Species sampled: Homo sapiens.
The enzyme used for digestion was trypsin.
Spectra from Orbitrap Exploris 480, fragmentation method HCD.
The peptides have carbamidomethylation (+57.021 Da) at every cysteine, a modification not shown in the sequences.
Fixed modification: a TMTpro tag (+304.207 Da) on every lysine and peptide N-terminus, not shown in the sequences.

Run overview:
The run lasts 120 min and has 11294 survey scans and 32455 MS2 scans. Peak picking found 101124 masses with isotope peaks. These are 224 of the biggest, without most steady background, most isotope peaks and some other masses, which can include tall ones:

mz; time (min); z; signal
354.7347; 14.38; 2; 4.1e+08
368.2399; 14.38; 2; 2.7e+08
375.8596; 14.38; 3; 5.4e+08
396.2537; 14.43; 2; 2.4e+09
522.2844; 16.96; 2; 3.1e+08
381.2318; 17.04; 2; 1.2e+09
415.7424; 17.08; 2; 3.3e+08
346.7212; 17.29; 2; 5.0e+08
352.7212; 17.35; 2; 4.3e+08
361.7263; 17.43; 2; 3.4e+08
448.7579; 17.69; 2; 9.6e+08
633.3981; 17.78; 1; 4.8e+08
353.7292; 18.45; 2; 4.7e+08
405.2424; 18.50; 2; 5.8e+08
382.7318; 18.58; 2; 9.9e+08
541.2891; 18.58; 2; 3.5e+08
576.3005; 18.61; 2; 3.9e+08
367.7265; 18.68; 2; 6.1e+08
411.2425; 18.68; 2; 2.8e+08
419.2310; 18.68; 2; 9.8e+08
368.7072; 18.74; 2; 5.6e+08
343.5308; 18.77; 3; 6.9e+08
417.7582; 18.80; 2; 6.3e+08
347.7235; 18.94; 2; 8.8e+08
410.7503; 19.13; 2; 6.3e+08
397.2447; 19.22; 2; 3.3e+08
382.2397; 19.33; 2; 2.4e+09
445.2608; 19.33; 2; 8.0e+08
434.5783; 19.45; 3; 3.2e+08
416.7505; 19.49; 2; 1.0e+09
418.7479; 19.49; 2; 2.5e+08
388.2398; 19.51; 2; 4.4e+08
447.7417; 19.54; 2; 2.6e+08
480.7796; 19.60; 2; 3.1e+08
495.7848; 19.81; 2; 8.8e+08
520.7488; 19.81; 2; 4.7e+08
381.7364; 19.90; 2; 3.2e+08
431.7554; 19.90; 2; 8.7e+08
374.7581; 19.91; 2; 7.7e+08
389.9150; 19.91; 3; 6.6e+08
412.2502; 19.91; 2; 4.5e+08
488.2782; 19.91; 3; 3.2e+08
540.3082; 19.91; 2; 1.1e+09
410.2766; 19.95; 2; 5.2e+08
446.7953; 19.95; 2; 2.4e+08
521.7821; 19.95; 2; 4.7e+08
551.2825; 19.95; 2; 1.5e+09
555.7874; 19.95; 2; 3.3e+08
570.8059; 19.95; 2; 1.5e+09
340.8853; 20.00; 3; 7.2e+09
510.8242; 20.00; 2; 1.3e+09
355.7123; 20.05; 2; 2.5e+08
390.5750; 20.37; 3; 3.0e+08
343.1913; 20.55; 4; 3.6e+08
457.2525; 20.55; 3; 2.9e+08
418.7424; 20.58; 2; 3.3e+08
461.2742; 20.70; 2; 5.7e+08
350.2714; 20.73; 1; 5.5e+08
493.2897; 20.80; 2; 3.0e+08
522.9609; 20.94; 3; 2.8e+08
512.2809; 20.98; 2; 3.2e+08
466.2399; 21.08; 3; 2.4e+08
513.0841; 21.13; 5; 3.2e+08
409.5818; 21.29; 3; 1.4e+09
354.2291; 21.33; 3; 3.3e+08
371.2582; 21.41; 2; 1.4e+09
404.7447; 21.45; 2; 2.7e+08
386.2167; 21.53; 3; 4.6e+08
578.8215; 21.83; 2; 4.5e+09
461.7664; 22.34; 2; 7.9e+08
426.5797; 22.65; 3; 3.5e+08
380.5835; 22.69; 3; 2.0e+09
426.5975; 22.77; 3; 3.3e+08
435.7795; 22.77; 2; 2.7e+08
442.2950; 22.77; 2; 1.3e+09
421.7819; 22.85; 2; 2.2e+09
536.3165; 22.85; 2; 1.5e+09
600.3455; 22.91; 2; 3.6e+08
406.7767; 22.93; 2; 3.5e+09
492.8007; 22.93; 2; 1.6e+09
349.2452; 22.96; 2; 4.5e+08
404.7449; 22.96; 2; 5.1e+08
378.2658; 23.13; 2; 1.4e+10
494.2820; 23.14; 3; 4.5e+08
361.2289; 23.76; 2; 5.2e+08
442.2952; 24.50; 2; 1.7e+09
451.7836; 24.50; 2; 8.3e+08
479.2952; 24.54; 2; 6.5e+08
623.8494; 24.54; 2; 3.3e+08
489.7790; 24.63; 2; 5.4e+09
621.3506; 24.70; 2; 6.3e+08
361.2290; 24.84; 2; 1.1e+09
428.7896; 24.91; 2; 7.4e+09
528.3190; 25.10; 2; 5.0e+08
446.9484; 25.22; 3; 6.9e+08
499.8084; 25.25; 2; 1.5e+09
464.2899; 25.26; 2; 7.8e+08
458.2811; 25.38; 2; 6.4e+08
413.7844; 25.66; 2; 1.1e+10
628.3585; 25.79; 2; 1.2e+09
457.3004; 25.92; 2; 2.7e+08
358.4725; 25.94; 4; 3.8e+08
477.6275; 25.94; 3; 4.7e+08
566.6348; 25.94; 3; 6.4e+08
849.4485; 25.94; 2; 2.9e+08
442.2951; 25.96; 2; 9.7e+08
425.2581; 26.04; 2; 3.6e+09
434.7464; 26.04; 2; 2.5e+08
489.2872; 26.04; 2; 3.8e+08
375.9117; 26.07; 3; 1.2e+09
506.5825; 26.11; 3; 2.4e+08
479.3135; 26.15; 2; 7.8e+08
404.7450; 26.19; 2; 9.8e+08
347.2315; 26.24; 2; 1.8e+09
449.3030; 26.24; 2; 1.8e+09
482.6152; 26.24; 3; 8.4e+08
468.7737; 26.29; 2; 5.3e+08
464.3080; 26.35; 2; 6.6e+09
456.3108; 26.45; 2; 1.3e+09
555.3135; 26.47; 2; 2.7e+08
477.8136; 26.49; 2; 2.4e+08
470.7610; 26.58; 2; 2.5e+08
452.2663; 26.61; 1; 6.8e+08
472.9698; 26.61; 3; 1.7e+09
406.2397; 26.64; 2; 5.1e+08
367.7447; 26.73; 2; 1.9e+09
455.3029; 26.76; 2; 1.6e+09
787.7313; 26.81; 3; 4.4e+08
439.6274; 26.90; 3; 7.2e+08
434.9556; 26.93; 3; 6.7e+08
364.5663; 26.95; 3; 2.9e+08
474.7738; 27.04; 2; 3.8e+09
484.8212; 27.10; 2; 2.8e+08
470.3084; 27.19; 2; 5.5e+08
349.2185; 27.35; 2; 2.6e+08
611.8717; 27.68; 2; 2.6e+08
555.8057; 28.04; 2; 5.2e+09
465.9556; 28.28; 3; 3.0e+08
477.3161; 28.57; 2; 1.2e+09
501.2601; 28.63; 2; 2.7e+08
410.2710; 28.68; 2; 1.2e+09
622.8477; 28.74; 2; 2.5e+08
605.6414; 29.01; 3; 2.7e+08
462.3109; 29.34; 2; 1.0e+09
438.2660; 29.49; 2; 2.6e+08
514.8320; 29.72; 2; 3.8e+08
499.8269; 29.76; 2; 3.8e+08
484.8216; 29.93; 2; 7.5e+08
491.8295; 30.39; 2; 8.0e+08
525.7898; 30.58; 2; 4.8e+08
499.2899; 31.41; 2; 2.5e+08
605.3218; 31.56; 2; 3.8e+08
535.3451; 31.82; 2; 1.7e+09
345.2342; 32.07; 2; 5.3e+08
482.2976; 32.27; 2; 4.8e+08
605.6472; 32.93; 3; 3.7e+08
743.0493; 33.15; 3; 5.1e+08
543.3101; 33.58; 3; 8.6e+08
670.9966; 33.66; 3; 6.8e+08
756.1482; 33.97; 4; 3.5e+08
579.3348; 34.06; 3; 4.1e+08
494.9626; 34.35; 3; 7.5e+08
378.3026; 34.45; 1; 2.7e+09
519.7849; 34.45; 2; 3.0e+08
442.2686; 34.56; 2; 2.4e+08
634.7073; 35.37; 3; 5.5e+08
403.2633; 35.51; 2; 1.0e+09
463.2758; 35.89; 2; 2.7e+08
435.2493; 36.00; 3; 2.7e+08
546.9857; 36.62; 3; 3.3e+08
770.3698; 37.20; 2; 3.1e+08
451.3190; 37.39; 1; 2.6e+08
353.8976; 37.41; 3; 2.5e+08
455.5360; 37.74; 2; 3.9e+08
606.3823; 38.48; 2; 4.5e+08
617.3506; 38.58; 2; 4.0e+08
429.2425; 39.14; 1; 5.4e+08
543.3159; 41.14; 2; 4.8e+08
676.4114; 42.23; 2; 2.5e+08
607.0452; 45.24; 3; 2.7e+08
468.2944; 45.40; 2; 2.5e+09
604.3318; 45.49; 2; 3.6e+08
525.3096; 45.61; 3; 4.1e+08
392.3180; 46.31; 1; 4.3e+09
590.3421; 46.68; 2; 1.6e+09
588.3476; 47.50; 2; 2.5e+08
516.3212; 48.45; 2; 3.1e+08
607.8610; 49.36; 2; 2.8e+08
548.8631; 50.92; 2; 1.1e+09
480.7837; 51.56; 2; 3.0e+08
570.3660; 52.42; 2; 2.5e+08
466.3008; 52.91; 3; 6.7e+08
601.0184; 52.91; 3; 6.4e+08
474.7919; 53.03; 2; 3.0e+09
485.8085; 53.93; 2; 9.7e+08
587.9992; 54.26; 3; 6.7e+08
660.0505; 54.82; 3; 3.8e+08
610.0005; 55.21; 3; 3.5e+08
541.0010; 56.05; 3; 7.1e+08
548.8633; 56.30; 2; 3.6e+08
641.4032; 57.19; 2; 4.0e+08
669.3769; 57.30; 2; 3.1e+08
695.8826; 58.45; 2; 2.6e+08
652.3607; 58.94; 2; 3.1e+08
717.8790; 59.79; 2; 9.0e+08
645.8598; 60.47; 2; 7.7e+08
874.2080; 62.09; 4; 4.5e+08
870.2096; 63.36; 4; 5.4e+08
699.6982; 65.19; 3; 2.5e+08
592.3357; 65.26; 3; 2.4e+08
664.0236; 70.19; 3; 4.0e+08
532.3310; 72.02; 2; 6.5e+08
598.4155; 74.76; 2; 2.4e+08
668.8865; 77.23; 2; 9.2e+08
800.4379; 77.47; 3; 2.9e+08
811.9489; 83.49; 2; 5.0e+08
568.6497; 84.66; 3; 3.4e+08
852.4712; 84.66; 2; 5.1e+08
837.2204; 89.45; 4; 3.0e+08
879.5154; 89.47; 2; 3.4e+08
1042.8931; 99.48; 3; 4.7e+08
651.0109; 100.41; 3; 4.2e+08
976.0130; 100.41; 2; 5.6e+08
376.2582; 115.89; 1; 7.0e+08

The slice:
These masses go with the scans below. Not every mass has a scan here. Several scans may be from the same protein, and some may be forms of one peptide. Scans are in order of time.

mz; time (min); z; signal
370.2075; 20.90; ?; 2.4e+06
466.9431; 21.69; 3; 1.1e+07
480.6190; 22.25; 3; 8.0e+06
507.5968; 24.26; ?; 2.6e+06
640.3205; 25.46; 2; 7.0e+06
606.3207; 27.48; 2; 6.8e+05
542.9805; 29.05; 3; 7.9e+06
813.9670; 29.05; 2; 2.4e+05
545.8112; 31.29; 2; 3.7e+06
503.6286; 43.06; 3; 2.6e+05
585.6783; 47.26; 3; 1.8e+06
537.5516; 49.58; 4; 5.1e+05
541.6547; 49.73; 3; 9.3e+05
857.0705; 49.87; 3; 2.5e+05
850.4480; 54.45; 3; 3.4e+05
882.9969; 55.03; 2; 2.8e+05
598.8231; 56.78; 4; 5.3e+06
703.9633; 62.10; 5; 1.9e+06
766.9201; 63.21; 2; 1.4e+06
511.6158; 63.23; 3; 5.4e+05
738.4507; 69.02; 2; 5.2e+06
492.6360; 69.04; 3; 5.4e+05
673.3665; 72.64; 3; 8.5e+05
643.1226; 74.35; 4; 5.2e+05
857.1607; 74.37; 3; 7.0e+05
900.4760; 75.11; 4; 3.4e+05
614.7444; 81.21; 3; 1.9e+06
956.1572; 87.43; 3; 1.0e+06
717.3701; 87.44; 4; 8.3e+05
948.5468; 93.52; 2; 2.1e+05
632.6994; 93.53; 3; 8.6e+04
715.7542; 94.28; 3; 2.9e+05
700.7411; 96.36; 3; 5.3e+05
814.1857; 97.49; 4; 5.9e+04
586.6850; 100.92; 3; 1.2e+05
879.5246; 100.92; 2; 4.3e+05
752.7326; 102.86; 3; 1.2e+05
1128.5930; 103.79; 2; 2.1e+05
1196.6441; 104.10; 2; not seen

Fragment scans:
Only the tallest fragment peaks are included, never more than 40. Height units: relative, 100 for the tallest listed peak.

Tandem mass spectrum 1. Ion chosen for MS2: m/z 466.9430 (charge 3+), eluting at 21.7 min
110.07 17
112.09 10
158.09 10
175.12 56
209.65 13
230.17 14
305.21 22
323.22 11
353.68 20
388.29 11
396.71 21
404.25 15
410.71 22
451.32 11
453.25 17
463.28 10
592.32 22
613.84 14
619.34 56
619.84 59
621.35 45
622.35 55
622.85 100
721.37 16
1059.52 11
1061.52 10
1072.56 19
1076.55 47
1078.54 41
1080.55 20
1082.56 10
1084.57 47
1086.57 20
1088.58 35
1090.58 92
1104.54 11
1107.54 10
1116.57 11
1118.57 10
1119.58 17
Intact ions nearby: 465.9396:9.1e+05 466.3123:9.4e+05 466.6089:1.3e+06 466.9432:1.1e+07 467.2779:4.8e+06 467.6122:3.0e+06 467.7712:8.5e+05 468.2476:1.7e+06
Labelled peaks:
mz,ion
175.12,y1
592.32,b3
305.21,tag ion
721.37,b4
404.25,y4++
463.28,b2
112.09,immonium R-NH3
158.09,y1-NH3
Peptide call: GTEEAKR (0.90)
Protein: Phosphoglycerate mutase 2 (PGAM2, P15259)

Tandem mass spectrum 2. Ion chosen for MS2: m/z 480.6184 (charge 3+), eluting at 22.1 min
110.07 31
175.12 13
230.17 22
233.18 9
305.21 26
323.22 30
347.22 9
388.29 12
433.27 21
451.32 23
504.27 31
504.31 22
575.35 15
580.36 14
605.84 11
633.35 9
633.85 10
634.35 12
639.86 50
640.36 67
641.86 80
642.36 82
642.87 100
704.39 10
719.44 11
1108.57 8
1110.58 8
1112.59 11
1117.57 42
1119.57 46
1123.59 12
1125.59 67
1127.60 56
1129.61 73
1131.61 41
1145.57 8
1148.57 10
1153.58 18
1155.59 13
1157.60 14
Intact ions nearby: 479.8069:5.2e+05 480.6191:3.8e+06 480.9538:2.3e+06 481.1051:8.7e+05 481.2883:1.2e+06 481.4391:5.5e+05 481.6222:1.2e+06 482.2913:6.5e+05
Labelled peaks:
mz,ion
305.21,tag ion
451.32,y1
504.31,b2
433.27,b1
575.35,b3
580.36,y2
719.44,y3-NH3
704.39,b4
Peptide call: QAAEREK (0.90)
Protein: Syntaxin-7 (STX7, O15400)

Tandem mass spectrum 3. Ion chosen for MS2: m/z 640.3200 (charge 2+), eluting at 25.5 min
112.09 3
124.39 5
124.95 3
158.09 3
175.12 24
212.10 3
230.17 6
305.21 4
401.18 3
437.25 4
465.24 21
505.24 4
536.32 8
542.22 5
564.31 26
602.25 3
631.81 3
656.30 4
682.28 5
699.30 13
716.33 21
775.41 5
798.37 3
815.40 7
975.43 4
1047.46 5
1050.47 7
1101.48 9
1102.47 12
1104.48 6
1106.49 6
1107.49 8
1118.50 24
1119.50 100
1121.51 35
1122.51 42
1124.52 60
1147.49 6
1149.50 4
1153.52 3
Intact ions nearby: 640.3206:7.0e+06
Labelled peaks:
mz,ion
564.31,b2
175.12,y1
465.24,b1
716.33,y6
699.30,y6-NH3
536.32,a2
815.40,y7
542.22,int(PNSNE)
775.41,b4
505.24,y4
437.25,a1
305.21,tag ion
158.09,y1-NH3
631.81,precursor-NH3++
602.25,y5-NH3
401.18,y3-NH3
112.09,immonium R-NH3
798.37,y7-NH3
Peptide call: CVPNSNER (0.99)
Protein: Lactotransferrin (LTF, P02788)

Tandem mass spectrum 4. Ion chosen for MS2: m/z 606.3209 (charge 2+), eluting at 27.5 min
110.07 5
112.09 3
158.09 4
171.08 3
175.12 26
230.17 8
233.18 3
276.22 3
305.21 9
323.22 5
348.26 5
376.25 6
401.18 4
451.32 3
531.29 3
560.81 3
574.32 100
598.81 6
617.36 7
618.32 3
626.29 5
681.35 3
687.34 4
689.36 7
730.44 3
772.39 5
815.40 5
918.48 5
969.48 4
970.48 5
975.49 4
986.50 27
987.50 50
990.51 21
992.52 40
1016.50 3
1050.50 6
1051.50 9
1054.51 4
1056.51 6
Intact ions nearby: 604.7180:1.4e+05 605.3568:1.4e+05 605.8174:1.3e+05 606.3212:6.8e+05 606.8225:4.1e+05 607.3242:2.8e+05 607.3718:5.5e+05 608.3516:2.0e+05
Labelled peaks:
mz,ion
574.32,precursor-CH4SO++
175.12,y1
305.21,tag ion
689.36,y6
617.36,b4-CH4SO
376.25,b1
348.26,a1
772.39,y7-CH4SO
158.09,y1-NH3
401.18,y3-NH3
681.35,b4
618.32,y5
531.29,y4
730.44,b5-CH4SO
112.09,immonium R-NH3
Peptide call: AM[Oxidation]ASINER (0.90)
Protein: NAD-dependent malic enzyme, mitochondrial (ME2, P23368)

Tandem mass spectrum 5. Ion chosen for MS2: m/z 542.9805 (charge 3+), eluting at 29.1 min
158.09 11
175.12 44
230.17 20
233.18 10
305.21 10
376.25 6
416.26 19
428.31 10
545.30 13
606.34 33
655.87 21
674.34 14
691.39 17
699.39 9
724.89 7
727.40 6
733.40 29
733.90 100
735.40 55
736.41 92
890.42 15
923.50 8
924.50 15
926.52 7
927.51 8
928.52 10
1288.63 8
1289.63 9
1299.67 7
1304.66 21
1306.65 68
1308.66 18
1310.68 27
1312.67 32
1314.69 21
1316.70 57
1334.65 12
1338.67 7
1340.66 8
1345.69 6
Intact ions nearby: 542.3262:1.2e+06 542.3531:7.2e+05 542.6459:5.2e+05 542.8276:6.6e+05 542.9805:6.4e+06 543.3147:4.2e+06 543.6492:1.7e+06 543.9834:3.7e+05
Labelled peaks:
mz,ion
175.12,y1
606.34,b5++
655.87,b6++
416.26,y4
691.39,b7++
890.42,y8
674.34,y6
545.30,y5
158.09,y1-NH3
305.21,tag ion
Peptide call: KSEEEVAAR (0.99)
Protein: Lactotransferrin (LTF, P02788)

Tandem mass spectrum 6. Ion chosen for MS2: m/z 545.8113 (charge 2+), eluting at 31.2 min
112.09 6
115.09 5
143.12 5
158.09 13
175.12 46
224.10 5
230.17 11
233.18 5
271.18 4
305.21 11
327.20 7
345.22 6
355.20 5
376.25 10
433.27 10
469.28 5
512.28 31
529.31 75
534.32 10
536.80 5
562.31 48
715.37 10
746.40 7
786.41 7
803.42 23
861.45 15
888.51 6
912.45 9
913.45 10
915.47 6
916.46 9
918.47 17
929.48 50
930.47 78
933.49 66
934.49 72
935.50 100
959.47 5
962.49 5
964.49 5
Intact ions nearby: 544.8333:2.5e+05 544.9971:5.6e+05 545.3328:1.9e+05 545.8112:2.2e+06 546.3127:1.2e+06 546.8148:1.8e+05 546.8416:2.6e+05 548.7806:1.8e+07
Labelled peaks:
mz,ion
529.31,y5
562.31,b3
175.12,y1
512.28,y5-NH3
803.42,b6
158.09,y1-NH3
305.21,tag ion
433.27,b2
715.37,y7
534.32,a3
376.25,b1
746.40,b5
345.22,y3
112.09,immonium R-NH3
355.20,int(PSGL)
536.80,precursor-H2O++
271.18,y2-NH3
Peptide call: AGEPSGLR (0.99)
Protein: Coatomer subunit zeta-2 (COPZ2, Q9P299)

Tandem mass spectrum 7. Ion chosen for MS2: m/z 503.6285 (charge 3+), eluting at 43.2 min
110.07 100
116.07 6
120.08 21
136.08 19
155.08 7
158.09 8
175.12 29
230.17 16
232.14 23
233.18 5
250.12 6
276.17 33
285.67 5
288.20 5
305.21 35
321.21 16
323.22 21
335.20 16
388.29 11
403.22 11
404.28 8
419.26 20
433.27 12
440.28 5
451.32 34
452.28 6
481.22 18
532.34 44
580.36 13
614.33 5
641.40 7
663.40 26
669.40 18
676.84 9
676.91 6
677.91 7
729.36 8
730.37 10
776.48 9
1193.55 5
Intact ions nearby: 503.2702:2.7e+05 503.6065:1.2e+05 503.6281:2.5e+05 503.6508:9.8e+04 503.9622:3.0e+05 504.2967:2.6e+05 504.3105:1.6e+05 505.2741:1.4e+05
Labelled peaks:
mz,ion
110.07,immonium H
532.34,b2
305.21,tag ion
451.32,y1
663.40,y3-CH4SO
419.26,b1
669.40,b3
335.20,b3++
580.36,y2
776.48,y4-CH4SO
641.40,a3
Peptide call: NIHIM[Oxidation]EK (0.99)
Protein: Serum paraoxonase/lactonase 3 (PON3, Q15166)

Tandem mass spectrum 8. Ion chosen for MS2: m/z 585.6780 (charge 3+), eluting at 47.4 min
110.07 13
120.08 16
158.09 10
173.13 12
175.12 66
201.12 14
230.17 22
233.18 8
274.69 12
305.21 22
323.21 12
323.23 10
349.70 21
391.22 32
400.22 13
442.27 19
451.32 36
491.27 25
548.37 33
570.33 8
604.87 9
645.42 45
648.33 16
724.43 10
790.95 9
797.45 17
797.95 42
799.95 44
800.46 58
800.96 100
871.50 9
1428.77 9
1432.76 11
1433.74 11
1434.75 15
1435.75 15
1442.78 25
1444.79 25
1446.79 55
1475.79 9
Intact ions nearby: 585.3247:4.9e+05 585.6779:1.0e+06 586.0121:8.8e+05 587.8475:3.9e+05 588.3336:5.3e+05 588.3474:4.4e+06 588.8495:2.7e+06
Labelled peaks:
mz,ion
175.12,y1
305.21,tag ion
648.33,y6
724.43,b8-H2O++
158.09,y1-NH3
790.95,b9++
604.87,b5++
Peptide call: KQLETLSGDR (0.90)
Protein: Keratin, type II cytoskeletal 73 (KRT73, Q86Y46) (or a close relative), a common contaminant

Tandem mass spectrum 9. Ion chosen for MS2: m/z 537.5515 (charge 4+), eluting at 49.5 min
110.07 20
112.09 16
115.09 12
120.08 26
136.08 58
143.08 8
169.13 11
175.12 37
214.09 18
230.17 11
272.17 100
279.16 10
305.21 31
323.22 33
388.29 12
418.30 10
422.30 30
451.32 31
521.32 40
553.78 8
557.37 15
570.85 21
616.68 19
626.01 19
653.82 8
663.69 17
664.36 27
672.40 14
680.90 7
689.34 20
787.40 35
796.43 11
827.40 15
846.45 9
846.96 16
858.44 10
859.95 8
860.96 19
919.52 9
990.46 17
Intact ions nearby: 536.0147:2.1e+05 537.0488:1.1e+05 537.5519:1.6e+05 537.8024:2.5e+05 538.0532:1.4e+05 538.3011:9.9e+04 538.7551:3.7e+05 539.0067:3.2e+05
Labelled peaks:
mz,ion
272.17,y2
136.08,immonium Y
521.32,b7++
175.12,y1
787.40,y6
305.21,tag ion
570.85,b8++
689.34,y12++
626.01,b14+++
990.46,y8-NH3
112.09,immonium R-NH3
827.40,y7-NH3
557.37,b2-NH3
115.09,int(AA-CO)
418.30,b1
279.16,y4++
553.78,y9++
653.82,y11++
143.08,int(AA)
680.90,b10++
Peptide call: LRPVAAEVYGTERQ[Deamidated]PR (0.98)
Protein: Lactotransferrin (LTF, P02788)

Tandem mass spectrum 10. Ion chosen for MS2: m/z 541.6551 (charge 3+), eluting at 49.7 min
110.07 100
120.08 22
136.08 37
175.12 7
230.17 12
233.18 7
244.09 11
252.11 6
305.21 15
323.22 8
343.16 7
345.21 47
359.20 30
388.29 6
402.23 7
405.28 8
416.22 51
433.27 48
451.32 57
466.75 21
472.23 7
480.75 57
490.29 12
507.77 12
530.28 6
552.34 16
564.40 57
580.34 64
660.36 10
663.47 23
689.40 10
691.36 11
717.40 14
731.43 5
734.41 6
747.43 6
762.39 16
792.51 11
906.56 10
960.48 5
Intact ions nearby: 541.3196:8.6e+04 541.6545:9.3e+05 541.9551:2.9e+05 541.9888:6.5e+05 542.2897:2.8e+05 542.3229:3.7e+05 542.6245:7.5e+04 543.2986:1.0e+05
Labelled peaks:
mz,ion
110.07,immonium H
580.34,b2
451.32,y1
480.75,b5++
564.40,y2
416.22,b4++
433.27,b1
359.20,b3++
663.47,y3
120.08,immonium F
552.34,a2
305.21,tag ion
717.40,b3
244.09,int(NE)
792.51,y4
689.40,a3
906.56,y5
405.28,a1
472.23,b5-NH3++
343.16,int(NEV)
530.28,b6++
252.11,int(HN)
960.48,b5
Peptide call: QFHNEVLK (0.99)
Protein: Golgi-associated plant pathogenesis-related protein 1 (GLIPR2, Q9H4G4)

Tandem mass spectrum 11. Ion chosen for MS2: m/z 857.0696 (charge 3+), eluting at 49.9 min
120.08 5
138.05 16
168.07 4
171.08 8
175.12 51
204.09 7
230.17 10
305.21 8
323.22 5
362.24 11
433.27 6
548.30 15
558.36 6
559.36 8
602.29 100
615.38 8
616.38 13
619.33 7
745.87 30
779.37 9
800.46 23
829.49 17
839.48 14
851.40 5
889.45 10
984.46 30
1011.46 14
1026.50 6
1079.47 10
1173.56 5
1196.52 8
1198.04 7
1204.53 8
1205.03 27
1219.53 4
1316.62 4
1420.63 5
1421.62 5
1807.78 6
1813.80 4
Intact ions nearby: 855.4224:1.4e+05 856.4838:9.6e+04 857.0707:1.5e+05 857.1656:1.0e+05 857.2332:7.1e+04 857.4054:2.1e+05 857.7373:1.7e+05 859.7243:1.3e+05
Labelled peaks:
mz,ion
602.29,y5
175.12,y1
745.87,y14++
984.46,b16++
548.30,b2
1011.46,y19++
1079.47,b7
779.37,b4
305.21,tag ion
619.33,b3
1198.04,b20++
1026.50,y9-NH3
433.27,b1
120.08,immonium F
851.40,precursor-NH3+++
1173.56,y10-NH3
Peptide call: QDACQGDSGGVFAVRDPNTDR (0.90)
Protein: Complement C1r subcomponent (C1R, P00736)

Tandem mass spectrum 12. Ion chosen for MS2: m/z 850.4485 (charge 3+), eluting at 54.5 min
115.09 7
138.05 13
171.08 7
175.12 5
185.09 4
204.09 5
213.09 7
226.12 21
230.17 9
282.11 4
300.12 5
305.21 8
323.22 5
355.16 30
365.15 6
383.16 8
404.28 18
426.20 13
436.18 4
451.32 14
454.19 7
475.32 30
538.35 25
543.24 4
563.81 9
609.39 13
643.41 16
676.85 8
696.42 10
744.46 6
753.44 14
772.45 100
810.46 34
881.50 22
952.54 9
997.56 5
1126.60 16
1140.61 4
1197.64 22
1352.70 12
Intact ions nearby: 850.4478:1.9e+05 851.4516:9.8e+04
Labelled peaks:
mz,ion
772.45,b5
810.46,y6
355.16,int(EPQ)
475.32,b2
538.35,y2
881.50,y7
1197.64,b9
226.12,int(PQ)
404.28,b1
1126.60,b8
643.41,b4
753.44,y5
451.32,y1
609.39,y3
426.20,int(AEPQ)
1352.70,y12
696.42,y4
952.54,y8
305.21,tag ion
676.85,y12++
213.09,int(PD)
744.46,a5
300.12,int(PDS)
997.56,b7
543.24,int(PDSTAA)
282.11,int(PDS-H2O)
185.09,int(PD-CO)
1140.61,y10
Peptide call: VAPAEPQEAPDSTAAGGSASK (0.99)
Protein: Triokinase/FMN cyclase (TKFC, Q3LXA3)

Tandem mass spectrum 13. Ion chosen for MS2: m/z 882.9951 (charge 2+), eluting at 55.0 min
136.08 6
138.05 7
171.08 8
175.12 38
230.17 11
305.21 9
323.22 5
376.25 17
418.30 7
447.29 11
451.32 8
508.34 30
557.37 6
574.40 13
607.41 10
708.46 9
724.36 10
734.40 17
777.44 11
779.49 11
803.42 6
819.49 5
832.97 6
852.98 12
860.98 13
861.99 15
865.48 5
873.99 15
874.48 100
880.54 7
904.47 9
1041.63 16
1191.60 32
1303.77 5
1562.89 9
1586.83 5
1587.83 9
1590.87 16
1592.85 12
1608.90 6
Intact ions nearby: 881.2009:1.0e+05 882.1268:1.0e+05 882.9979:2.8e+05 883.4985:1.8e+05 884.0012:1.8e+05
Labelled peaks:
mz,ion
874.48,precursor-NH3++
175.12,y1
1191.60,y11
1590.87,b12
1041.63,b7
873.99,precursor-H2O++
574.40,b2
724.36,y6
1562.89,a12
305.21,tag ion
418.30,b1
557.37,b2-NH3
136.08,immonium Y
1303.77,b9
Peptide call: LRPVAAEVYGTER (0.90)
Protein: Lactotransferrin (LTF, P02788)

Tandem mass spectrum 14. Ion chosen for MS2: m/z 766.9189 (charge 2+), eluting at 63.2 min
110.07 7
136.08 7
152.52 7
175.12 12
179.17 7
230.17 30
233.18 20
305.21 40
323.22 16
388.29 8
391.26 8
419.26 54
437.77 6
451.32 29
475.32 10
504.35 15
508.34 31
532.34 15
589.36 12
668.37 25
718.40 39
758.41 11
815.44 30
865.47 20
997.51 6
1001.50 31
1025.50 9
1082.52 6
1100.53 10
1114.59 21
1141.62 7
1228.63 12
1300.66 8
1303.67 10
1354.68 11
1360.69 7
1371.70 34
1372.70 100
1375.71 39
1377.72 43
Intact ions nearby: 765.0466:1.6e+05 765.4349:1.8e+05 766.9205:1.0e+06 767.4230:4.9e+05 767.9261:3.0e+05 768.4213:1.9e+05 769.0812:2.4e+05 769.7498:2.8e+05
Labelled peaks:
mz,ion
419.26,b1
305.21,tag ion
718.40,b4
508.34,y2
1001.50,y6
815.44,y4
451.32,y1
668.37,y3
1114.59,y7
865.47,b5
504.35,a2
532.34,b2
589.36,b3
758.41,precursor-NH3++
1025.50,b6
391.26,a1
997.51,a6
1082.52,b7
Peptide call: NIGEFCGK (0.99)
Protein: Complement C1r subcomponent (C1R, P00736)

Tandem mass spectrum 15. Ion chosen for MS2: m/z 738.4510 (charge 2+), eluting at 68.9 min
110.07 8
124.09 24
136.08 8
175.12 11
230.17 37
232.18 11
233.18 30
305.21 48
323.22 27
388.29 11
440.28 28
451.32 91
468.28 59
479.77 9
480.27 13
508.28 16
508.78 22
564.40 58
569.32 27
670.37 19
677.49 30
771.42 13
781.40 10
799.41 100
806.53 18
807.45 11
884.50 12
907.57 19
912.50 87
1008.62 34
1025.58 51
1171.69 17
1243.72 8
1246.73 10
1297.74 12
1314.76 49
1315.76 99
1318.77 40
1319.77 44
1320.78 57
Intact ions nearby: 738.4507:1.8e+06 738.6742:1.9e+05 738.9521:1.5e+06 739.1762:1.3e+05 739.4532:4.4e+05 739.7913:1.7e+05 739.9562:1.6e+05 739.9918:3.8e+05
Labelled peaks:
mz,ion
799.41,b4
451.32,y1
912.50,b5
468.28,b1
564.40,y2
1025.58,b6
305.21,tag ion
1008.62,y6
677.49,y3
440.28,a1
569.32,b2
670.37,b3
907.57,y5
806.53,y4
771.42,a4
884.50,a5
781.40,b4-H2O
136.08,immonium Y
Peptide call: YTTEIIK (0.99)
Protein: Complement C1r subcomponent (C1R, P00736)

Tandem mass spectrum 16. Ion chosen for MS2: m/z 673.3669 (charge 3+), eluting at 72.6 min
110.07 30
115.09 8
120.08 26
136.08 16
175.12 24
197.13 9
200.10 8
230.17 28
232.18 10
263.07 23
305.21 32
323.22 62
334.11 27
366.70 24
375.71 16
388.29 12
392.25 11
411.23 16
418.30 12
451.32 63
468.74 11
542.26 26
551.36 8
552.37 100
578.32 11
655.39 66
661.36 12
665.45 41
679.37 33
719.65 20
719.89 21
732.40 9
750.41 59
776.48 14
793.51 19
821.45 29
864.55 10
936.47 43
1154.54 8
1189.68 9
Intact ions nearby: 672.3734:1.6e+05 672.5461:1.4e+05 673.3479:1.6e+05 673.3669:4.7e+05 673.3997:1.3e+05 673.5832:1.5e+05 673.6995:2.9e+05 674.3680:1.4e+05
Labelled peaks:
mz,ion
552.37,y2
451.32,y1
750.41,b4
936.47,b6
665.45,y3
679.37,b3
305.21,tag ion
821.45,b5
334.11,int(ADM[Oxidation])
263.07,int(DM[Oxidation])
793.51,y4
776.48,y4-NH3
661.36,b3-H2O
392.25,b1
578.32,b2
864.55,y5
732.40,b4-H2O
200.10,int(AQ)
1154.54,b8
Peptide call: SWTAADM[Oxidation]AAQITK (0.99)
Protein: HLA class I histocompatibility antigen, A alpha chain (HLA-A, P04439) (or a close relative)

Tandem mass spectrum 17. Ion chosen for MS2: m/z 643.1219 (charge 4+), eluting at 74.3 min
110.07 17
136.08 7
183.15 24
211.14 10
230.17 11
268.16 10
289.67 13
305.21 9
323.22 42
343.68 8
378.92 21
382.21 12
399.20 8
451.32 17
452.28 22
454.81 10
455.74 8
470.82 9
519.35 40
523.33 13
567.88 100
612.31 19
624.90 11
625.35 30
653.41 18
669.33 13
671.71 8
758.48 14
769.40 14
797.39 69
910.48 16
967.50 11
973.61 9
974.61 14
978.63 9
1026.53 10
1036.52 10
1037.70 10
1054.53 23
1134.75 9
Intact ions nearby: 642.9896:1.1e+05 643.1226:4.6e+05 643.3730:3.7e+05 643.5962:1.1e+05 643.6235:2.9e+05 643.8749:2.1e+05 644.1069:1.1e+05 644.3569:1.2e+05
Labelled peaks:
mz,ion
567.88,y5++
797.39,b4
519.35,y4++
183.15,int(PL-CO)
1054.53,b7
452.28,b1
378.92,y5+++
612.31,b2
653.41,y7++
451.32,y1
910.48,b5
758.48,y9++
769.40,a4
669.33,b3
382.21,int(PLGN)
967.50,b6
624.90,y6++
1036.52,b7-H2O
1026.53,a7
211.14,int(PL)
268.16,int(PLG)
1037.70,y4
1134.75,y5
305.21,tag ion
470.82,y3++
Peptide call: FCGQLGSPLGNPPGKK (0.99)
Protein: Complement C1r subcomponent (C1R, P00736)

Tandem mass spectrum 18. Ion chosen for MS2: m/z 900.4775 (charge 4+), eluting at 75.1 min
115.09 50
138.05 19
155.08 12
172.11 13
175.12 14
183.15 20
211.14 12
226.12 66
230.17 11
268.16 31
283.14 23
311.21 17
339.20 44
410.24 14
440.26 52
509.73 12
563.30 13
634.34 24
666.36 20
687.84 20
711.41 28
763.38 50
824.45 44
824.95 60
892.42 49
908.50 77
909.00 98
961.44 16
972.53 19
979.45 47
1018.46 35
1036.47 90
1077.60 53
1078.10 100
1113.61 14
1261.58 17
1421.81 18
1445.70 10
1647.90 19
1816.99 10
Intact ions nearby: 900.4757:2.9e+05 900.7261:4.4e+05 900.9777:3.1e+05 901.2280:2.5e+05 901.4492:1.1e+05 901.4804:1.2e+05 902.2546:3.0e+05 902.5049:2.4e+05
Labelled peaks:
mz,ion
1078.10,y18++ isotope
909.00,y14++ isotope
1036.47,b7
908.50,y14++
226.12,int(PQ)
824.95,y12++ isotope
1077.60,y18++
440.26,y4
763.38,b4
892.42,b5
979.45,b6
339.20,int(PQL)
824.45,y12++
1018.46,b7-H2O
268.16,int(PLG)
711.41,y10++
634.34,b3
283.14,int(GPQ)
666.36,y6
183.15,int(PL-CO)
972.53,y16++
1647.90,y12
1421.81,y10
1261.58,b9
961.44,b6-H2O
410.24,int(PQLA)
175.12,y1
563.30,b2
172.11,y3++
211.14,int(PL)
155.08,int(GP)
1445.70,b11
Peptide call: EEAEESGPQLAPLGAPAPEPKPEPEPPAR (0.99)
Protein: EF-hand domain-containing protein D1 (EFHD1, Q9BUP0)

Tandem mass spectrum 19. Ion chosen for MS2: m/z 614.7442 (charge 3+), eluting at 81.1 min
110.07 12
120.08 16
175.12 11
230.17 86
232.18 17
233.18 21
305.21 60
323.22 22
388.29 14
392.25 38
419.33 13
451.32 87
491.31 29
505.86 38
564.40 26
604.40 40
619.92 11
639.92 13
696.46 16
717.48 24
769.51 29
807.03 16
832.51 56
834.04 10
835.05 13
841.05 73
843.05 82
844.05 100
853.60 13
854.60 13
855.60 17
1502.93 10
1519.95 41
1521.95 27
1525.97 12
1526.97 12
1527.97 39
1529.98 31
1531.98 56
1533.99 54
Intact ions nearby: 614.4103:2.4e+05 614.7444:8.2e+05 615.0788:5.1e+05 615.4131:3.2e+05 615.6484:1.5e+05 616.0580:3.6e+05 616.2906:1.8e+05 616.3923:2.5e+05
Labelled peaks:
mz,ion
451.32,y1
305.21,tag ion
604.40,b3
564.40,y2
717.48,b4
696.46,b7++
639.92,b6++
619.92,y5++
Peptide call: VISLEKLK (0.60)
Protein: Tyrosine-protein kinase BAZ1B (BAZ1B, Q9UIG0), if the peptide is right

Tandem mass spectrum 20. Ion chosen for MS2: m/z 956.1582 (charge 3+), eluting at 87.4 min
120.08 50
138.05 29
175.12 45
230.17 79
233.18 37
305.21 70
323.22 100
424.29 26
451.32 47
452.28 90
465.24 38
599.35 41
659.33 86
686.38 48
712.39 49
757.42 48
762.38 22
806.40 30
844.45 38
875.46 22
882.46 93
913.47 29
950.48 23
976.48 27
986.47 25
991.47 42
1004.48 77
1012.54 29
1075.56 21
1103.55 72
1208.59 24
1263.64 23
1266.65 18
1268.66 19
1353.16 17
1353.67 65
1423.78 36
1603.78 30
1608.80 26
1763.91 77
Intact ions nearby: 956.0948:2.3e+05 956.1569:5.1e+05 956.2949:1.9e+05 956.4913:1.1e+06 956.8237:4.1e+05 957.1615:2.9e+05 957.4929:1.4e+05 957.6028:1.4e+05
Labelled peaks:
mz,ion
882.46,y13++
452.28,b1
659.33,y5
1004.48,b6
1763.91,y13
1103.55,b7
305.21,tag ion
120.08,immonium F
712.39,y9++
757.42,b4
686.38,b3
175.12,y1
991.47,y8
599.35,b2
844.45,b5
1423.78,y9
806.40,y6
976.48,a6
424.29,a1
986.47,b6-H2O
950.48,precursor-NH3+++
1075.56,a7
Peptide call: FFSASCVPGADKGQFPNLCR (0.99)
Protein: Lactotransferrin (LTF, P02788)

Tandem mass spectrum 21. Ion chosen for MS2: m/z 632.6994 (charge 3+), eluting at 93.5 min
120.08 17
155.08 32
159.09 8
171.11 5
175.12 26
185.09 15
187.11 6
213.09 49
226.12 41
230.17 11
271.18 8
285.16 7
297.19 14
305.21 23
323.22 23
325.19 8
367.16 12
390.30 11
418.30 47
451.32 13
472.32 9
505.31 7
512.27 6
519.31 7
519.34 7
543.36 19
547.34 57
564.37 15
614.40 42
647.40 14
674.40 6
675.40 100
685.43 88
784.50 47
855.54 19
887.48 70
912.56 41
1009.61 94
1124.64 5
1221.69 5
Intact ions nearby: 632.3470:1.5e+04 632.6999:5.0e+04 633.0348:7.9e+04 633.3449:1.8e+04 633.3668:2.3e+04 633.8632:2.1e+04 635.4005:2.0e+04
Labelled peaks:
mz,ion
675.40,b3
1009.61,y11
685.43,y7
887.48,b5
547.34,b2
213.09,int(PD)
418.30,b1
784.50,y8
614.40,y6
226.12,int(QP)
912.56,y10
155.08,int(PG)
175.12,y1
305.21,tag ion
855.54,y9
543.36,y5
185.09,int(PD-CO)
647.40,a3
367.16,int(PDPG)
390.30,a1
472.32,y4
325.19,int(PGAV)
271.18,y2-NH3
505.31,y11++
519.34,a2
285.16,int(AAAA)
171.11,int(AV)
1221.69,y13
1124.64,y12
Peptide call: LEQPDPGAVAAAAILR (0.99)
Protein: Triokinase/FMN cyclase (TKFC, Q3LXA3)

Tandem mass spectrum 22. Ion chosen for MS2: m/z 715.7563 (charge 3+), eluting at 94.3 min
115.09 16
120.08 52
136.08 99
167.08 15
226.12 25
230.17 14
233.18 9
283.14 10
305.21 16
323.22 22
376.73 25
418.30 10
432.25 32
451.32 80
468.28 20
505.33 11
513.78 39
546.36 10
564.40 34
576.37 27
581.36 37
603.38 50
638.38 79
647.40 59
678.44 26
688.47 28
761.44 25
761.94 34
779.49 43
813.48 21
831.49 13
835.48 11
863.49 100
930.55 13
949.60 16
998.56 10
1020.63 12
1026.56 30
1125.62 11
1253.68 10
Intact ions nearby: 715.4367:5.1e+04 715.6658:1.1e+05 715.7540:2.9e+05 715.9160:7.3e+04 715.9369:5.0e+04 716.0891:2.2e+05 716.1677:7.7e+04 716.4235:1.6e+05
Labelled peaks:
mz,ion
863.49,b5
136.08,immonium Y
451.32,y1
638.38,b3
779.49,y4
581.36,b2
564.40,y2
1026.56,b6
678.44,y3
226.12,int(PQ)
468.28,b1
305.21,tag ion
949.60,y6
1020.63,y7
1125.62,b7
1253.68,b9
283.14,int(GPQ)
998.56,a6
Peptide call: YLGPQYVAGITNLK (0.99)
Protein: Lactotransferrin (LTF, P02788)

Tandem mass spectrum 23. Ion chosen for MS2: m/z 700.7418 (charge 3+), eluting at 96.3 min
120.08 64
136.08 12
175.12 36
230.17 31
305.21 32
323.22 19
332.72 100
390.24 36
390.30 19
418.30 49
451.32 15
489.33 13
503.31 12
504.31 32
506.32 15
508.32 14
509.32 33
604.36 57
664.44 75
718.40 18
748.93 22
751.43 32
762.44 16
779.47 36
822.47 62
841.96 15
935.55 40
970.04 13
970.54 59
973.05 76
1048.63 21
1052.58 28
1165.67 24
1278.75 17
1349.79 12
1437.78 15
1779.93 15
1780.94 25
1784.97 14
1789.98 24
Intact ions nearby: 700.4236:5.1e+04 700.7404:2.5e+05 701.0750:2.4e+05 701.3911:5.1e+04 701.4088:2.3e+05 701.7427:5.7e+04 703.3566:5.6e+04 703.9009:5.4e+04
Labelled peaks:
mz,ion
332.72,y3++
664.44,y3
120.08,immonium F
822.47,b5
604.36,b3
418.30,b1
935.55,b6
175.12,y1
390.24,y4++
779.47,y4
305.21,tag ion
751.43,b4
1052.58,y6
1165.67,y7
748.93,y10++
1048.63,b7
390.30,a1
1278.75,y8
762.44,y4-NH3
841.96,y12++
489.33,b2
1349.79,y9
Peptide call: LADFALLCLDGKR (0.99)
Protein: Lactotransferrin (LTF, P02788)

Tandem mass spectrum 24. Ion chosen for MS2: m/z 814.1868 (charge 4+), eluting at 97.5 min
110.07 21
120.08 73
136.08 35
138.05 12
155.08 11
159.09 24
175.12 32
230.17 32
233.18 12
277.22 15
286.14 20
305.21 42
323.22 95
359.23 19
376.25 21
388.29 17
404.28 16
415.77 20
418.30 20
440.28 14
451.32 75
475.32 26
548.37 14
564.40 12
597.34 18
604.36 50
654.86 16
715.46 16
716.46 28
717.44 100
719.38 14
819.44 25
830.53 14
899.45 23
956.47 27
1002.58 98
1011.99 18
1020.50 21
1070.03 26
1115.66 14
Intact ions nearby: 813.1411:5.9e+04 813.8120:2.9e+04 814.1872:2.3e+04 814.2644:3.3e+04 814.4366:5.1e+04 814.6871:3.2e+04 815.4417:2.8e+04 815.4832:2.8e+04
Labelled peaks:
mz,ion
717.44,b4
1002.58,b7
604.36,b3
305.21,tag ion
175.12,y1
956.47,y13++
1070.03,y15++
475.32,b2
819.44,y11++
899.45,y12++
376.25,b1
1020.50,y14++
286.14,int(LGD)
597.34,y7++
1011.99,y14-NH3++
654.86,y8++
719.38,y9++
1115.66,b8
830.53,b5
Peptide call: AVELLGDIVQNCSLEDSQIEKER (0.99)
Protein: Cytochrome b-c1 complex subunit 1, mitochondrial (UQCRC1, P31930)

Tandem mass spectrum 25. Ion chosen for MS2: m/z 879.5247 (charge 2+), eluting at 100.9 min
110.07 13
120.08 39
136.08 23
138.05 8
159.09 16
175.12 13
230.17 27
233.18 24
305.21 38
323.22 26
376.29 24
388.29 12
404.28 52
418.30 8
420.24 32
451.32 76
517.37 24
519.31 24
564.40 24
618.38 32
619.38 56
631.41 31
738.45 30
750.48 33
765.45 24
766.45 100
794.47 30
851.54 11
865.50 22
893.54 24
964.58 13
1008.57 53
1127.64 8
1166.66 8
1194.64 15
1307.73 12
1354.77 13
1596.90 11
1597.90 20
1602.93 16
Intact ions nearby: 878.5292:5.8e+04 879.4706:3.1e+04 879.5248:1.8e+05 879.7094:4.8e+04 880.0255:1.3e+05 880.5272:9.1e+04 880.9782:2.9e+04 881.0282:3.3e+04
Labelled peaks:
mz,ion
451.32,y1
1008.57,b6
404.28,b1
305.21,tag ion
750.48,y3
631.41,b3
794.47,b4
893.54,b5
376.29,a1
564.40,y2
517.37,b2
136.08,immonium Y
865.50,y4
159.09,immonium W
1194.64,b7
1354.77,y8
964.58,y5
1307.73,b8
1166.66,a7
1127.64,y6
Peptide call: VLNYVDWIK (0.99)
Protein: Complement C1r subcomponent (C1R, P00736)

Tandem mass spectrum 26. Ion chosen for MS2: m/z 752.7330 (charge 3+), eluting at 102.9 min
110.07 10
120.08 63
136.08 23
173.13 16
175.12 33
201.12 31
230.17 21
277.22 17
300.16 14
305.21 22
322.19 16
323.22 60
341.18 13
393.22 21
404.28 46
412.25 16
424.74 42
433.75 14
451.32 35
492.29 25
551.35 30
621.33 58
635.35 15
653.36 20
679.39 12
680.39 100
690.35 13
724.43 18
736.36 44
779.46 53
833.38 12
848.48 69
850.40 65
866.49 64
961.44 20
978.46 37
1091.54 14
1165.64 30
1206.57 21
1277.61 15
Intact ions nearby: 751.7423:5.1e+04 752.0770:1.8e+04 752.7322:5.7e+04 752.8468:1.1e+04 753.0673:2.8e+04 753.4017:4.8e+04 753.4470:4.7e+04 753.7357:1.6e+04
Labelled peaks:
mz,ion
680.39,b3
848.48,b5-H2O
850.40,y7
866.49,b5
120.08,immonium F
621.33,y5
779.46,b4
404.28,b1
736.36,y6
978.46,y8
175.12,y1
201.12,int(SL)
551.35,b2
1165.64,b8
492.29,y4
305.21,tag ion
1206.57,y10
393.22,y3
961.44,y8-NH3
173.13,int(SL-CO)
322.19,y2
1277.61,y11
1091.54,y9
300.16,int(LAD)
833.38,y7-NH3
Peptide call: VFEVSLADLQNDEVAFR (0.99)
Protein: Small ribosomal subunit protein eS1 (RPS3A, P61247)

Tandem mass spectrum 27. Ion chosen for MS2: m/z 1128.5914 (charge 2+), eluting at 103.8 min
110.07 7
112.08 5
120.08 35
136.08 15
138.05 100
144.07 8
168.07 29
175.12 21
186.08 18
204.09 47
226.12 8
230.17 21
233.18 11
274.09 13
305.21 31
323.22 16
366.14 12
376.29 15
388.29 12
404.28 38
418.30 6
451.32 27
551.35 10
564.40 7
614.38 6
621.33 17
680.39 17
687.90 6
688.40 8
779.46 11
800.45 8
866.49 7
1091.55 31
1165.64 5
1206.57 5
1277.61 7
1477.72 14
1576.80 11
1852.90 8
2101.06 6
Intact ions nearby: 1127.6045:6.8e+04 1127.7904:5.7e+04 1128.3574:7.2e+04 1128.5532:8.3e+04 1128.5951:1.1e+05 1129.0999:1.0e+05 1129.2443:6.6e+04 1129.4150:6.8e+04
The same neutral mass as scan 26, at another charge. The peaks in common include that scan's b4, b5, b8, y1, y5, y9, y10 and y11.
Labelled peaks:
mz,ion
404.28,b1
120.08,immonium F
1091.55,y9
305.21,tag ion
175.12,y1
621.33,y5
680.39,b3
376.29,a1
1477.72,y13
1576.80,y14
779.46,b4
551.35,b2
1852.90,y16
1277.61,y11
866.49,b5
1165.64,b8
1206.57,y10
Peptide call: VFEVSLADLQNDEVAFR (0.99)
Protein: Small ribosomal subunit protein eS1 (RPS3A, P61247)

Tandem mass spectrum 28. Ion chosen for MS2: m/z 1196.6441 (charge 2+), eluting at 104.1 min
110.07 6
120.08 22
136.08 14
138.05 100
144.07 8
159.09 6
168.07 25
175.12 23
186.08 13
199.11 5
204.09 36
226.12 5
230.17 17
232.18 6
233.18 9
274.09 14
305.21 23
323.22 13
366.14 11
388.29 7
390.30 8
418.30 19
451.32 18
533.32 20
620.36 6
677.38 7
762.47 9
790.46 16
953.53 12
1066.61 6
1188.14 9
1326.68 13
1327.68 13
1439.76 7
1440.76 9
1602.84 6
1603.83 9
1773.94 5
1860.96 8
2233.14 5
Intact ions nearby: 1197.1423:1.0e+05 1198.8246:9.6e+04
Labelled peaks:
mz,ion
305.21,tag ion
175.12,y1
120.08,immonium F
533.32,b2
418.30,b1
790.46,b5
136.08,immonium Y
1327.68,y12 isotope
1326.68,y12
953.53,b6
762.47,a5
1603.83,y14 isotope
1440.76,y13 isotope
1188.14,precursor-NH3++
390.30,a1
1439.76,y13
677.38,b4
1602.84,y14
1066.61,b7
620.36,b3
Peptide call: IDSGLYLGSGYFTAIQNLR (0.90)
Protein: Lactotransferrin (LTF, P02788)

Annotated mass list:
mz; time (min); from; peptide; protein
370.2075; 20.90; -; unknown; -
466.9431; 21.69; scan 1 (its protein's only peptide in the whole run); GTEEAKR; PGAM2 (rests on one peptide)
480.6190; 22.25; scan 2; QAAEREK; STX7
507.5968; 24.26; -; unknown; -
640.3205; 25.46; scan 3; CVPNSNER; LTF
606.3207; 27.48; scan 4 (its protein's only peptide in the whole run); AM[Oxidation]ASINER; ME2 (rests on one peptide)
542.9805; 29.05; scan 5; KSEEEVAAR; LTF
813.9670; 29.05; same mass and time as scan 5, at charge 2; KSEEEVAAR; LTF
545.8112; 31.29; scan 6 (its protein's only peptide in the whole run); AGEPSGLR; COPZ2 (rests on one peptide)
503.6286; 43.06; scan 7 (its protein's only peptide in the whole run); NIHIM[Oxidation]EK; PON3 (rests on one peptide)
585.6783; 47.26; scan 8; KQLETLSGDR; KRT73 (or a close relative), a contaminant
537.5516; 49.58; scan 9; LRPVAAEVYGTERQ[Deamidated]PR; LTF
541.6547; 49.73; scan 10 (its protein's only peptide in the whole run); QFHNEVLK; GLIPR2 (rests on one peptide)
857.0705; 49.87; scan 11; QDACQGDSGGVFAVRDPNTDR; C1R
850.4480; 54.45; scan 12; VAPAEPQEAPDSTAAGGSASK; TKFC
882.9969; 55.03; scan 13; LRPVAAEVYGTER; LTF
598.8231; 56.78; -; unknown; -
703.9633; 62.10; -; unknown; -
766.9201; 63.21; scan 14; NIGEFCGK; C1R
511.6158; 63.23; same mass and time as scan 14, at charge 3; NIGEFCGK; C1R
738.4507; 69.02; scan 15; YTTEIIK; C1R
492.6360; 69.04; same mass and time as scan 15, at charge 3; YTTEIIK; C1R
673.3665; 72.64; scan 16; SWTAADM[Oxidation]AAQITK; HLA-A (or a close relative)
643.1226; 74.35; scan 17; FCGQLGSPLGNPPGKK; C1R
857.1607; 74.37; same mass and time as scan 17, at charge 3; FCGQLGSPLGNPPGKK; C1R
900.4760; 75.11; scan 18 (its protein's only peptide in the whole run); EEAEESGPQLAPLGAPAPEPKPEPEPPAR; EFHD1 (rests on one peptide)
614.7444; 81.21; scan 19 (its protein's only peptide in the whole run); VISLEKLK (uncertain); BAZ1B, if the peptide is right (rests on one peptide)
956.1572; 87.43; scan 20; FFSASCVPGADKGQFPNLCR; LTF
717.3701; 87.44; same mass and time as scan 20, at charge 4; FFSASCVPGADKGQFPNLCR; LTF
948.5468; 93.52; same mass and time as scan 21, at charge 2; LEQPDPGAVAAAAILR; TKFC
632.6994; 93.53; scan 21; LEQPDPGAVAAAAILR; TKFC
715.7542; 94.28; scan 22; YLGPQYVAGITNLK; LTF
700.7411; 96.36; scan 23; LADFALLCLDGKR; LTF
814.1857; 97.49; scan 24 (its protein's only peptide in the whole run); AVELLGDIVQNCSLEDSQIEKER; UQCRC1 (rests on one peptide)
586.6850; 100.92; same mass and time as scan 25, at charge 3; VLNYVDWIK; C1R
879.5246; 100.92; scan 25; VLNYVDWIK; C1R
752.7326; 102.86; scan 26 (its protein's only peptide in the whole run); VFEVSLADLQNDEVAFR; RPS3A (rests on one peptide)
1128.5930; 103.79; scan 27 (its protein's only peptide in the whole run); VFEVSLADLQNDEVAFR; RPS3A (rests on one peptide)
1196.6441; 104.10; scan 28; IDSGLYLGSGYFTAIQNLR; LTF

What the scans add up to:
- Scans 3, 5, 9, 13, 20, 22, 23 and 28: 8 peptides of Lactotransferrin (LTF, P02788). These scans cover residues 93-108, 171-190, 333-360, 536-543, 587-599 and 681-694 of its 710 residues.
- Scans 11, 14, 15, 17 and 25: 5 peptides of Complement C1r subcomponent (C1R, P00736). These scans cover residues 88-103, 263-270, 302-308, 647-667 and 690-698 of its 705 residues.
- Scans 12 and 21: 2 peptides of Triokinase/FMN cyclase (TKFC, Q3LXA3). These scans cover residues 352-372 and 552-567 of its 575 residues.